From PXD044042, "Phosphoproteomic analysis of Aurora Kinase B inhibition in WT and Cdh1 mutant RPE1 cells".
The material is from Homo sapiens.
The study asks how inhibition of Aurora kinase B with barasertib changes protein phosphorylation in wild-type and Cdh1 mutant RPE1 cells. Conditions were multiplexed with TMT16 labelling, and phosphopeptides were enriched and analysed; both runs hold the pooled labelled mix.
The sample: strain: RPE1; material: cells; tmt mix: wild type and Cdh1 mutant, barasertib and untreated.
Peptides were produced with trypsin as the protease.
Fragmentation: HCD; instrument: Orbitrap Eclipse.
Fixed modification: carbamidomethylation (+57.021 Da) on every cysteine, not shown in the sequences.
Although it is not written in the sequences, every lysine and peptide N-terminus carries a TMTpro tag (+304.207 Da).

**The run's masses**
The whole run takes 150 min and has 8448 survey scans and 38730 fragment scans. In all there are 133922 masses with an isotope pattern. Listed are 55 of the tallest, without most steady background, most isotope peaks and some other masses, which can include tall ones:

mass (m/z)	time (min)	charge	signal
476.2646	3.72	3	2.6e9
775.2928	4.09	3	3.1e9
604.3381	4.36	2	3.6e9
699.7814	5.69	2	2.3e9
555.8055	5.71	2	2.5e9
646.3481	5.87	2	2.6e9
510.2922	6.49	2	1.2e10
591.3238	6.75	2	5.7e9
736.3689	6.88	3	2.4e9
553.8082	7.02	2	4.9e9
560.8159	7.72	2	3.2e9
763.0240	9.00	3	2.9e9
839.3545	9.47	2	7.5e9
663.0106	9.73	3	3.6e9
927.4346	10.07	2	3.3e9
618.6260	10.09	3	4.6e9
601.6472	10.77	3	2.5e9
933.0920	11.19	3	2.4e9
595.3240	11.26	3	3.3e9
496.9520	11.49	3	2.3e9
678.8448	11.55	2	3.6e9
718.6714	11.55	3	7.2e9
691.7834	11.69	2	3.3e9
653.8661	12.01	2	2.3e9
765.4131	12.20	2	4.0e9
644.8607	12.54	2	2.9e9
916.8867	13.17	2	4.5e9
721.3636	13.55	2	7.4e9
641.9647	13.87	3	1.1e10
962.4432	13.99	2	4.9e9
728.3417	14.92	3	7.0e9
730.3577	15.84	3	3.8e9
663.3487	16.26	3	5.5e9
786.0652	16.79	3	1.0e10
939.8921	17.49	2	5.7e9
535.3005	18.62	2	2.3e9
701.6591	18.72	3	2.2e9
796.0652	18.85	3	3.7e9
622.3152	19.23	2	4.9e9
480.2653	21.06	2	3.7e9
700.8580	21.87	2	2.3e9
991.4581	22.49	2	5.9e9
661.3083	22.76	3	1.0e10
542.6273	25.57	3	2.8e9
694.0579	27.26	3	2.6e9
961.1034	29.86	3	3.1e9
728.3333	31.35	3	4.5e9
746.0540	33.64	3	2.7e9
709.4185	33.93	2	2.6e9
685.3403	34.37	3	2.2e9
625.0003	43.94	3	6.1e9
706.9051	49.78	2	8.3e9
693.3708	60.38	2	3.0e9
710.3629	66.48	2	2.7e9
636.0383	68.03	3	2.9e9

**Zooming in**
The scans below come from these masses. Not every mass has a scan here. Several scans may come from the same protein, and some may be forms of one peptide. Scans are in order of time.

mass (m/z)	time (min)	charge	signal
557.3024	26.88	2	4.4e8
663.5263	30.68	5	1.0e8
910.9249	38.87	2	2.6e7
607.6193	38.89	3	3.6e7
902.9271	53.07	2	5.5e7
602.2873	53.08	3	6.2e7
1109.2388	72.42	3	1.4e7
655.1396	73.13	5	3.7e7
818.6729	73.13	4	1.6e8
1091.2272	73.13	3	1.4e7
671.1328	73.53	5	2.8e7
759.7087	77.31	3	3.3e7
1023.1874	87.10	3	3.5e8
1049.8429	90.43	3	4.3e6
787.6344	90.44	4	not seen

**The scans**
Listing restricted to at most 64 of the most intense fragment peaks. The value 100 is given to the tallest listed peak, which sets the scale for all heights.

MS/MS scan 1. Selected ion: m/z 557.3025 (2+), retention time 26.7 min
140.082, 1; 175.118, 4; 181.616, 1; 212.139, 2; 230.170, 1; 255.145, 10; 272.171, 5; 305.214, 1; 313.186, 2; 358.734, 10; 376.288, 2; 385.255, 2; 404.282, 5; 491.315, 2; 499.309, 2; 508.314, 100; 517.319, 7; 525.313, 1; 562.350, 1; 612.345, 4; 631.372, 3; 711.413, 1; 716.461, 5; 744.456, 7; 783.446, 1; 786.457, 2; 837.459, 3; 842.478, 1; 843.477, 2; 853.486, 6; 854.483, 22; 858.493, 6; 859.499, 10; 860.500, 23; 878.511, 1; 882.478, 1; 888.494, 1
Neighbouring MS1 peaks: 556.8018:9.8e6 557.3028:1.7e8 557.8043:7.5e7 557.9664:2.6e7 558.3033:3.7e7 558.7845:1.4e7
What it could be: {"VSAS(+79.97)LPR": 0.99}
Peak identities: 508.314 prec-H3PO4²⁺; 255.145 y2-NH3; 744.456 b5-H3PO4; 272.171 y2; 404.282 b1; 175.118 y1; 612.345 y6-H3PO4; 631.372 b4-H3PO4; 385.255 y3; 491.315 b2; 376.288 a1; 525.313 y5-H3PO4; 562.350 b3; 305.214 cleaved tag

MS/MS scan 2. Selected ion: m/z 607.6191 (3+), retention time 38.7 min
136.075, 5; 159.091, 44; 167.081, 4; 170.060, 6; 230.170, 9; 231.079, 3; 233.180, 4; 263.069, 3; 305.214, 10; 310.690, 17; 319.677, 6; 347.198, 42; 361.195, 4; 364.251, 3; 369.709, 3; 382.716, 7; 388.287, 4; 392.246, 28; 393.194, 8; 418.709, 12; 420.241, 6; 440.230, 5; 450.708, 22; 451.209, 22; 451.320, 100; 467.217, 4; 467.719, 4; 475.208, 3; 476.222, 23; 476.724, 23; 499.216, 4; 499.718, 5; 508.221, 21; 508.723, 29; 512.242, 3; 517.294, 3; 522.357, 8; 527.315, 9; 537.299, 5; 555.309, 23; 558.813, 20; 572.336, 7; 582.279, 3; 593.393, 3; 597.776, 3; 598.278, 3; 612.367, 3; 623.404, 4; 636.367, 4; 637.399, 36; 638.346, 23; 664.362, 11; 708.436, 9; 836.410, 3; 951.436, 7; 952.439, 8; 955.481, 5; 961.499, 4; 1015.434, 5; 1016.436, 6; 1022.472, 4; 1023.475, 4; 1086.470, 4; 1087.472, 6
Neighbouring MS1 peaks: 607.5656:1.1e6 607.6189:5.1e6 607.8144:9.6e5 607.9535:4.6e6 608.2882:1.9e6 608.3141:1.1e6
What it could be: {"SYT(+79.97)M(+15.99)DDAWK": 0.99}
Peak identities: 451.320 y1; 159.091 W immonium; 637.399 y2; 392.246 b1; 555.309 b2; 638.346 b3-H3PO4; 310.690 y2-NH3²⁺; 305.214 cleaved tag; 708.436 y3; 527.315 a2; 1016.436 b6-H3PO4 iso1; 1015.434 b6-H3PO4; 537.299 b2-H2O; 136.075 Y immonium; 1086.470 b7-H3PO4; 263.069 internal-M(+15.99)D; 364.251 a1

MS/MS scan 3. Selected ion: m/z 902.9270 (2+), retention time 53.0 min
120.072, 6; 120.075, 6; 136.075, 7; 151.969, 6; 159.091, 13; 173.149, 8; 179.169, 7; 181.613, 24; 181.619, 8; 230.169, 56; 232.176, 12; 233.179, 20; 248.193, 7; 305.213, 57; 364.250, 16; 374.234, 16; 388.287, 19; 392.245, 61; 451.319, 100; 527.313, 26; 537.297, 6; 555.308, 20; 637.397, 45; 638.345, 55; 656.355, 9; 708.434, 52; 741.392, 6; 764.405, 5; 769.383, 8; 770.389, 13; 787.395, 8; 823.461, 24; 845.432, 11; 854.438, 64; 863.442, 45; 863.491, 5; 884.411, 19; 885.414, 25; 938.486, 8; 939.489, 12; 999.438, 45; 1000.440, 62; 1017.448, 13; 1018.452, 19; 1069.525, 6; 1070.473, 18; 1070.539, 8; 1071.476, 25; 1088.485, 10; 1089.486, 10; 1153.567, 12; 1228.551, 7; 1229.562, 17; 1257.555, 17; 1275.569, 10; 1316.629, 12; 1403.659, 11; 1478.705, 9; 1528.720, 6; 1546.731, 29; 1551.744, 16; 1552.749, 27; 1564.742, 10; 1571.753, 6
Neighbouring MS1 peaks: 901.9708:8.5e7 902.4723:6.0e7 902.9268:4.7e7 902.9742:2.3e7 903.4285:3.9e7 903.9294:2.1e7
Compared with scan 2, this peptide measures about 16.00 Da lighter. Recurring here: scan 2's b1, b2, y1, y2 and y3.
What it could be: {"SYT(+79.97)MDDAWK": 0.99}
Peak identities: 451.319 y1; 392.245 b1; 305.213 cleaved tag; 638.345 b3-H3PO4; 708.434 y3; 999.438 b6-H3PO4; 637.397 y2; 527.313 a2; 823.461 y4; 555.308 b2; 884.411 b5-H3PO4; 1070.473 b7-H3PO4; 364.250 a1; 159.091 W immonium; 769.383 b4-H3PO4; 938.486 y5; 136.075 Y immonium; 537.297 b2-H2O; 1069.525 y6

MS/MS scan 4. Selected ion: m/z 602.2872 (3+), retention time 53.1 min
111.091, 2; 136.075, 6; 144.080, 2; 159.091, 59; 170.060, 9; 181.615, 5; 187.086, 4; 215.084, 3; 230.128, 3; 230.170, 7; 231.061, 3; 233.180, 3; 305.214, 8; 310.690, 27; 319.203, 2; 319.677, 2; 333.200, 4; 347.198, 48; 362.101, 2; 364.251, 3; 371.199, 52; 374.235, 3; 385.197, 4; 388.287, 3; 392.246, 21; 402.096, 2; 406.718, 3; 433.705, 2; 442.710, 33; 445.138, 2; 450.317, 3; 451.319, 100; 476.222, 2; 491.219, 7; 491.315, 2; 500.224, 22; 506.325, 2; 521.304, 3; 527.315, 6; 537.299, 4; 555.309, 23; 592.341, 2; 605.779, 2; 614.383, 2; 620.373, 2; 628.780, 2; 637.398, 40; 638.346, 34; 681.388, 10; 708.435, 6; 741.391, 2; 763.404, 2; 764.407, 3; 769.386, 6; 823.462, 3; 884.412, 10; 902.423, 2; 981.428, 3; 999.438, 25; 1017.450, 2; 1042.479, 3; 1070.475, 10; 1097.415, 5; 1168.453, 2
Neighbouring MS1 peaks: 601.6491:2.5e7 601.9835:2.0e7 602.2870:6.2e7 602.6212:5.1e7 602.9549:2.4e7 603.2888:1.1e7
The same neutral mass as scan 3, at another charge and at about the same time. The peaks in common include that scan's b1, b2, y1, y2, y3 and y4.
What it could be: {"SYT(+79.97)MDDAWK": 0.99}
Peak identities: 451.319 y1; 159.091 W immonium; 637.398 y2; 638.346 b3-H3PO4; 310.690 y2-NH3²⁺; 999.438 b6-H3PO4; 555.309 b2; 392.246 b1; 884.412 b5-H3PO4; 1070.475 b7-H3PO4; 305.214 cleaved tag; 769.386 b4-H3PO4; 708.435 y3; 527.315 a2; 136.075 Y immonium; 1097.415 b6; 537.299 b2-H2O; 823.462 y4; 231.061 internal-DD; 364.251 a1; 319.203 y2²⁺; 362.101 internal-MDD; 620.373 y2-NH3; 1168.453 b7

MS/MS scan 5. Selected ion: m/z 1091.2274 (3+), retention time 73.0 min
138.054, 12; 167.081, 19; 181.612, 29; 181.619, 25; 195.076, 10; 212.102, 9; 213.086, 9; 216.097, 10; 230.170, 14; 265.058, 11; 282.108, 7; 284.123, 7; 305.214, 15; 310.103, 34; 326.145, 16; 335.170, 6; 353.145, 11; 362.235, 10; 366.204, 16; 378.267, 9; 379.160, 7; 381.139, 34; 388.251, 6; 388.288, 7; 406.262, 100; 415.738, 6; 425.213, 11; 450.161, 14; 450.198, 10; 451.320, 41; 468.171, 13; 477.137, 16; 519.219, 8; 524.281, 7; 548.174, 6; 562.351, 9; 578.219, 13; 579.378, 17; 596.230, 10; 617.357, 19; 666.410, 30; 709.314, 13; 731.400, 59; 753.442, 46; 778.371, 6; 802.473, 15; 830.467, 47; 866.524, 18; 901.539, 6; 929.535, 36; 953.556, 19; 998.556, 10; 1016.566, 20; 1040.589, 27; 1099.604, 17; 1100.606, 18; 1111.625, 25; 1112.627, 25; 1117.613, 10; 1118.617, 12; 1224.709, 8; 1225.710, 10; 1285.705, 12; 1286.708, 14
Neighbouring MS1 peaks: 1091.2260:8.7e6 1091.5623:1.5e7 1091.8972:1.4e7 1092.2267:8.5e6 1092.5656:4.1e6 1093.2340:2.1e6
What it could be: {"TPNNVVSTPAPS(+79.97)PDASQLASSLSSQK": 0.85, "TPNNVVSTPAPSPDAS(+79.97)QLASSLSSQK": 0.15}
These differ only in where the modification sits.
Peak identities, assuming the first: 406.262 b1; 731.400 b4; 830.467 b5; 753.442 y4; 451.320 y1; 929.535 b6; 666.410 y3; 1040.589 y7; 1112.627 y8 iso1; 1111.625 y8; 1016.566 b7; 617.357 b3; 953.556 y6; 866.524 y5; 1100.606 b8-H2O iso1; 1099.604 b8-H2O; 579.378 y2; 477.137 internal-PS(+79.97)PD; 326.145 internal-PNN; 305.214 cleaved tag; 802.473 a5; 1286.708 b10 iso1; 1118.617 b8 iso1; 1285.705 b10; 425.213 internal-PNNV; 265.058 internal-PS(+79.97); 1117.613 b8; 216.097 internal-SQ; 1225.710 y9 iso1; 998.556 b7-H2O; 378.267 a1; 212.102 internal-PN; 213.086 internal-PD; 562.351 y2-NH3; 1224.709 y9; 524.281 internal-PNNVV; 284.123 internal-PDA; 548.174 internal-PS(+79.97)PDA; 901.539 a6

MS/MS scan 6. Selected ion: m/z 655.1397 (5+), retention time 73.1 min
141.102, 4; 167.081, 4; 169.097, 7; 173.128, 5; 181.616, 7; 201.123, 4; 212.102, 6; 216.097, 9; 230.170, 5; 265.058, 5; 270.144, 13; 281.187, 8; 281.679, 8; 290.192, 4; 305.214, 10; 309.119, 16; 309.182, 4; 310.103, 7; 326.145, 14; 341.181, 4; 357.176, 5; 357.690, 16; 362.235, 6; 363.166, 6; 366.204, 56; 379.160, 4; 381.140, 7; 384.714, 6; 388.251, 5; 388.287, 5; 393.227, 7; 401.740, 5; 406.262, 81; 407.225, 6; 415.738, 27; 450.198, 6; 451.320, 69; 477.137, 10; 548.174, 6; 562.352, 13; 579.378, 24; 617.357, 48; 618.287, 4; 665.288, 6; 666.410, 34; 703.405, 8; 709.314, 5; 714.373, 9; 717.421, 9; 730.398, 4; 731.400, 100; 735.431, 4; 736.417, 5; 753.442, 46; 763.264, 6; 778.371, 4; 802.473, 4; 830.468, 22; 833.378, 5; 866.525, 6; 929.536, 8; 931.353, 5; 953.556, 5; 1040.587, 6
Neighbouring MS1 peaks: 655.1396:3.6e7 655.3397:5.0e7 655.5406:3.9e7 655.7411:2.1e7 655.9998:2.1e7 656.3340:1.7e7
What it could be: {"TPNNVVST(+79.97)PAPSPDASQLASSLSSQK": 0.40, "TPNNVVS(+79.97)TPAPSPDASQLASSLSSQK": 0.35, "TPNNVVSTPAPS(+79.97)PDASQLASSLSSQK": 0.10}
These differ only in where the modification sits.
Peak identities, assuming the first: 731.400 b4; 406.262 b1; 451.320 y1; 617.357 b3; 753.442 y4; 666.410 y3; 579.378 y2; 830.468 b5; 326.145 internal-PNN; 562.352 y2-NH3; 305.214 cleaved tag; 216.097 internal-SQ; 714.373 b4-NH3; 929.536 b6; 703.405 a4; 281.679 y2-NH3²⁺; 169.097 internal-PA; 212.102 internal-PN; 866.525 y5; 1040.587 y7; 736.417 y4-NH3; 173.128 internal-SL-CO; 953.556 y6; 201.123 internal-SL; 141.102 internal-PA-CO; 735.431 y4-H2O; 290.192 y2²⁺; 802.473 a5

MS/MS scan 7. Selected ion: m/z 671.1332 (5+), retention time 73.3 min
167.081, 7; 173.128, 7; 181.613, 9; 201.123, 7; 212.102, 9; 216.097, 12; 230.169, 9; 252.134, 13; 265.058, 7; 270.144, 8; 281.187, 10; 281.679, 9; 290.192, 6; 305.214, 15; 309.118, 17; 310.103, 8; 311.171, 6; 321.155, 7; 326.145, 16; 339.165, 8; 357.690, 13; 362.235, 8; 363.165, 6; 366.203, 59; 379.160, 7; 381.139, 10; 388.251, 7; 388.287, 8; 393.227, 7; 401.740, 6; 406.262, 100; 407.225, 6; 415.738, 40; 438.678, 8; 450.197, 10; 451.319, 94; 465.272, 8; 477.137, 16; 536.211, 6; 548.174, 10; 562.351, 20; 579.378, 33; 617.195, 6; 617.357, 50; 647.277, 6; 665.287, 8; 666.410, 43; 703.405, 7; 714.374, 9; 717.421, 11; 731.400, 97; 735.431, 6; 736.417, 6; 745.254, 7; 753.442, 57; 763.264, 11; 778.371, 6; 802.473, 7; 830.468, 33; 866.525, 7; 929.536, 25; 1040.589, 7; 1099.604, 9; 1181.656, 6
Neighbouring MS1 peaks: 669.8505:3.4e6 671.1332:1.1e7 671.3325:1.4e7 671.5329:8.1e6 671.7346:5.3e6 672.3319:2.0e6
Compared with scan 5, the neutral mass is about 79.97 Da heavier. Recurring here: that scan's b5, b6, y1, y2, y3, y4, y5 and y7.
What it could be: {"TPNNVVST(+79.97)PAPS(+79.97)PDASQLASSLSSQK": 0.50, "TPNNVVS(+79.97)TPAPS(+79.97)PDASQLASSLSSQK": 0.20, "TPNNVVST(+79.97)PAPSPDAS(+79.97)QLASSLSSQK": 0.10}
These differ only in where the modification sits.
Peak identities, assuming the first: 406.262 b1; 731.400 b4; 451.319 y1; 753.442 y4; 617.357 b3; 666.410 y3; 830.468 b5; 579.378 y2; 929.536 b6; 562.351 y2-NH3; 477.137 internal-PS(+79.97)PD; 326.145 internal-PNN; 305.214 cleaved tag; 216.097 internal-SQ; 548.174 internal-PS(+79.97)PDA; 212.102 internal-PN; 714.374 b4-NH3; 1099.604 b8-H3PO4; 281.679 y2-NH3²⁺; 1040.589 y7; 265.058 internal-PS(+79.97); 802.473 a5; 173.128 internal-SL-CO; 866.525 y5; 201.123 internal-SL; 703.405 a4; 290.192 y2²⁺; 736.417 y4-NH3; 735.431 y4-H2O

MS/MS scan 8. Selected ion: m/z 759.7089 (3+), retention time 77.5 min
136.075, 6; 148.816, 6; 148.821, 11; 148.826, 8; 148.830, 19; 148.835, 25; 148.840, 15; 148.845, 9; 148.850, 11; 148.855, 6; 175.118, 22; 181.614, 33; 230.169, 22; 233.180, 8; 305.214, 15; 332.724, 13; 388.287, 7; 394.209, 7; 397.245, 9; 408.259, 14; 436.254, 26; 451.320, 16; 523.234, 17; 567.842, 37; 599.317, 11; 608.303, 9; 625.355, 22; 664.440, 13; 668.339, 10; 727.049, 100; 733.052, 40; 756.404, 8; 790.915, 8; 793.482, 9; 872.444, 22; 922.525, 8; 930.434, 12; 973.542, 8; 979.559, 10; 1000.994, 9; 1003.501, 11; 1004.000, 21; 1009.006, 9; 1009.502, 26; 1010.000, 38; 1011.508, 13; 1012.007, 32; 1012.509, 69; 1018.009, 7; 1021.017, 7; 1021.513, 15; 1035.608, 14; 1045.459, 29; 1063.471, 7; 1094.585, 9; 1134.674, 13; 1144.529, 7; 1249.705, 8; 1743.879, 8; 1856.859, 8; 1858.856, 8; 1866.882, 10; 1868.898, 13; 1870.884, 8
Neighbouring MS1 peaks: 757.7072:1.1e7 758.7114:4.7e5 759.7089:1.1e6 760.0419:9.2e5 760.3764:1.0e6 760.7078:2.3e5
What it could be: {"MYS(+79.97)FDDVLEEGKR": 0.99}
Peak identities: 727.049 prec-H3PO4³⁺; 567.842 y7²⁺; 1045.459 b6-H3PO4; 436.254 b1; 625.355 y8²⁺; 872.444 y12-H3PO4²⁺; 175.118 y1; 305.214 cleaved tag; 408.259 a1; 1035.608 y6; 332.724 y3²⁺; 1134.674 y7; 664.440 y3; 930.434 b5-H3PO4; 599.317 b2; 668.339 b3-H3PO4; 793.482 y4; 397.245 y4²⁺; 790.915 y11-H3PO4²⁺; 1249.705 y8; 756.404 y10²⁺; 922.525 y5; 1743.879 y12-H3PO4; 1144.529 b7-H3PO4; 136.075 Y immonium

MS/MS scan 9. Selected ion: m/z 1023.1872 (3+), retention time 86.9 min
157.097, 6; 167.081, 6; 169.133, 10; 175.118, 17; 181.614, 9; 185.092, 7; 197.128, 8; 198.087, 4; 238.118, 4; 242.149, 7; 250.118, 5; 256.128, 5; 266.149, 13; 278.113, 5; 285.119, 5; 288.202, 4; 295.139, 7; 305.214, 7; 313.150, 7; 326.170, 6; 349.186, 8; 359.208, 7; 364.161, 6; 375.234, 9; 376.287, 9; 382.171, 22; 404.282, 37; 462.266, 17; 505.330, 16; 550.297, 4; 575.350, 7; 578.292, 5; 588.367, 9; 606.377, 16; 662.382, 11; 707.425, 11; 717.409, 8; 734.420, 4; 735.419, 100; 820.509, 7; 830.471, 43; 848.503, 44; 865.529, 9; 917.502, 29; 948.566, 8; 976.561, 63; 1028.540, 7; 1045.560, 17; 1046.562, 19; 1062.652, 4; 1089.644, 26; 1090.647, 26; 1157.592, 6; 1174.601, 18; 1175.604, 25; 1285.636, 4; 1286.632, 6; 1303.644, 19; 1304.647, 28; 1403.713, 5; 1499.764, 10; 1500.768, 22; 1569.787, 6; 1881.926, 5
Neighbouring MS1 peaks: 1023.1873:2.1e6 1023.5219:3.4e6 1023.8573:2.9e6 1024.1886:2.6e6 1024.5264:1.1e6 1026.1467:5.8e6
What it could be: {"VTTEIQLPSQS(+79.97)PVEEQSPASLSSLR": 0.70, "VTTEIQLPS(+79.97)QSPVEEQSPASLSSLR": 0.25}
These differ only in where the modification sits.
Peak identities, assuming the first: 735.419 b4; 976.561 b6; 848.503 b5; 830.471 y8; 404.282 b1; 917.502 y9; 1304.647 y12 iso1; 1090.647 b7 iso1; 1089.644 b7; 1175.604 y11 iso1; 1046.562 y10 iso1; 1303.644 y12; 1174.601 y11; 462.266 y4; 175.118 y1; 1045.560 y10; 606.377 b3; 505.330 b2; 707.425 a4; 662.382 y6; 1499.764 y14; 169.133 internal-PV-CO; 376.287 a1; 588.367 b3-H2O; 375.234 y3; 717.409 b4-H2O; 948.566 a6; 197.128 internal-PV; 242.149 internal-IQ; 575.350 y5; 185.092 internal-PS; 295.139 internal-PSQ-H2O; 1028.540 y10-NH3; 313.150 internal-PSQ; 820.509 a5; 305.214 cleaved tag; 1286.632 y12-H2O iso1; 157.097 internal-PS-CO; 326.170 internal-PVE; 167.081 internal-PS-H2O; 256.128 internal-SPA; 238.118 internal-SPA-H2O; 1285.636 y12-H2O; 288.202 y2

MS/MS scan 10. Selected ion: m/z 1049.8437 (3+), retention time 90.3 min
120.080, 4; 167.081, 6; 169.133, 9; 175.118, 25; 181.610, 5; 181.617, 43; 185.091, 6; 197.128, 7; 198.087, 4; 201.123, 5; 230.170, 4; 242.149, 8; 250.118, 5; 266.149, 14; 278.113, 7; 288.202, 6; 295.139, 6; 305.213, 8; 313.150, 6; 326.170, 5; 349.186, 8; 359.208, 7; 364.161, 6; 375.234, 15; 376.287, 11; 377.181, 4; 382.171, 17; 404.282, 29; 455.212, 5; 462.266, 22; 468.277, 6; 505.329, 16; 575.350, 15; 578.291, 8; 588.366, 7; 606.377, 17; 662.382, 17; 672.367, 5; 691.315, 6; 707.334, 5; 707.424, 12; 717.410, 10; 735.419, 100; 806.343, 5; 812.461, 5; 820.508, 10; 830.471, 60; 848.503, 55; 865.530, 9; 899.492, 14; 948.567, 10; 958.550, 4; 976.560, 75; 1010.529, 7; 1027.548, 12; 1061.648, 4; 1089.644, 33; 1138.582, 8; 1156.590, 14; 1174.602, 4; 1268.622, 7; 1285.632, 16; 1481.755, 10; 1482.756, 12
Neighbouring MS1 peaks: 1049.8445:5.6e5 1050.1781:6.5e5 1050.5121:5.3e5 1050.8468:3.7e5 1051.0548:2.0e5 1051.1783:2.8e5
What it could be: {"VTTEIQLPSQS(+79.97)PVEEQS(+79.97)PASLSSLR": 0.90, "VTTEIQLPS(+79.97)QSPVEEQS(+79.97)PASLSSLR": 0.05}
These differ only in where the modification sits.
Peak identities, assuming the first: 735.419 b4; 976.560 b6; 830.471 y8; 848.503 b5; 1089.644 b7; 404.282 b1; 175.118 y1; 462.266 y4; 662.382 y6; 606.377 b3; 1285.632 y12-H3PO4; 505.329 b2; 575.350 y5; 375.234 y3; 899.492 y9-H3PO4; 1156.590 y11-H3PO4; 707.424 a4; 1482.756 y14-H3PO4 iso1; 1027.548 y10-H3PO4; 376.287 a1; 717.410 b4-H2O; 820.508 a5; 948.567 a6; 1481.755 y14-H3PO4; 169.133 internal-PV-CO; 305.213 cleaved tag; 242.149 internal-IQ; 197.128 internal-PV; 588.366 b3-H2O; 288.202 y2; 295.139 internal-PSQ-H2O; 167.081 internal-PS-H2O; 313.150 internal-PSQ; 185.091 internal-PS; 812.461 y8-H2O; 455.212 internal-PVEE; 201.123 internal-SL; 326.170 internal-PVE; 1061.648 a7; 958.550 b6-H2O

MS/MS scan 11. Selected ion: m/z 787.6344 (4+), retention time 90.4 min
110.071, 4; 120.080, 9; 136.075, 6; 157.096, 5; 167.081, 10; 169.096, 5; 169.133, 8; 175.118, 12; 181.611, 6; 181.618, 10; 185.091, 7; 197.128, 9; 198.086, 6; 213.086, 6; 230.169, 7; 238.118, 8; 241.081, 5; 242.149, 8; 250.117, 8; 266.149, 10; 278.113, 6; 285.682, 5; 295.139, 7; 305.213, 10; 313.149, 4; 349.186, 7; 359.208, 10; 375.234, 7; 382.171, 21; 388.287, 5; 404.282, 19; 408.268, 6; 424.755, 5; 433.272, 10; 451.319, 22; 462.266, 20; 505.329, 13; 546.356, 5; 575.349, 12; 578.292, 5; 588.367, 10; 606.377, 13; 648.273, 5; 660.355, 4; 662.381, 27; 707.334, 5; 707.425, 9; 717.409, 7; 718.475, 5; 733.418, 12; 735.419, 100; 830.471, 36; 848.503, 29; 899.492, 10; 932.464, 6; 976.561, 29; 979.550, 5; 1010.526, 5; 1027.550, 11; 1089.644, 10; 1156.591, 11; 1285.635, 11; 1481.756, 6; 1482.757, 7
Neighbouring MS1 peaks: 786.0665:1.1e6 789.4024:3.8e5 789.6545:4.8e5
Same neutral mass as scan 10, at another charge and at about the same time. Shared peaks include scan 10's b6, b7, y1, y3, y4, y5, y6 and y8.
What it could be: {"VTTEIQLPSQS(+79.97)PVEEQS(+79.97)PASLSSLR": 0.95}
Peak identities: 735.419 b4; 830.471 y8; 848.503 b5; 976.561 b6; 662.381 y6; 462.266 y4; 404.282 b1; 606.377 b3; 505.329 b2; 175.118 y1; 575.349 y5; 733.418 y7; 1027.550 y10-H3PO4; 1156.591 y11-H3PO4; 1285.635 y12-H3PO4; 588.367 b3-H2O; 305.213 cleaved tag; 1089.644 b7; 899.492 y9-H3PO4; 167.081 internal-PS-H2O; 197.128 internal-PV; 707.425 a4; 242.149 internal-IQ; 169.133 internal-PV-CO; 185.091 internal-PS; 1482.757 y14-H3PO4 iso1; 295.139 internal-PSQ-H2O; 717.409 b4-H2O; 375.234 y3; 1481.756 y14-H3PO4; 169.096 internal-PA; 157.096 internal-PS-CO; 313.149 internal-PSQ

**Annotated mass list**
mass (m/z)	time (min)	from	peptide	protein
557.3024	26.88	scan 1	VSAS(+79.97)LPR	LMO7
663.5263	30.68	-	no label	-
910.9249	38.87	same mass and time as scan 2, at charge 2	SYT(+79.97)M(+15.99)DDAWK	LMO7
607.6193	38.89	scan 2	SYT(+79.97)M(+15.99)DDAWK	LMO7
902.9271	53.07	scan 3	SYT(+79.97)MDDAWK	LMO7
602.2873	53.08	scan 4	SYT(+79.97)MDDAWK	LMO7
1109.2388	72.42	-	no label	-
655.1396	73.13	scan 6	TPNNVVST(+79.97)PAPSPDASQLASSLSSQK (site uncertain)	LMO7
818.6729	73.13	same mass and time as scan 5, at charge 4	TPNNVVSTPAPS(+79.97)PDASQLASSLSSQK (site uncertain)	LMO7
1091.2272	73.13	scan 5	TPNNVVSTPAPS(+79.97)PDASQLASSLSSQK (site uncertain)	LMO7
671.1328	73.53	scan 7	TPNNVVST(+79.97)PAPS(+79.97)PDASQLASSLSSQK (uncertain)	LMO7, if the peptide is right
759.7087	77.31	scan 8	MYS(+79.97)FDDVLEEGKR	LMO7
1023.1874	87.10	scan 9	VTTEIQLPSQS(+79.97)PVEEQSPASLSSLR (site uncertain)	LMO7
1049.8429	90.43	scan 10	VTTEIQLPSQS(+79.97)PVEEQS(+79.97)PASLSSLR (site uncertain)	LMO7
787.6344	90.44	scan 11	VTTEIQLPSQS(+79.97)PVEEQS(+79.97)PASLSSLR	LMO7

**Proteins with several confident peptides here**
- Scans 1, 2, 3, 4, 5, 6, 8, 9, 10 and 11: 5 peptides of LIM domain only protein 7 (LMO7, Q8WWI1). These scans cover residues 803-815, 857-881, 892-898, 930-938 and 949-974 of its 1683 residues. Scan 7 may belong here too.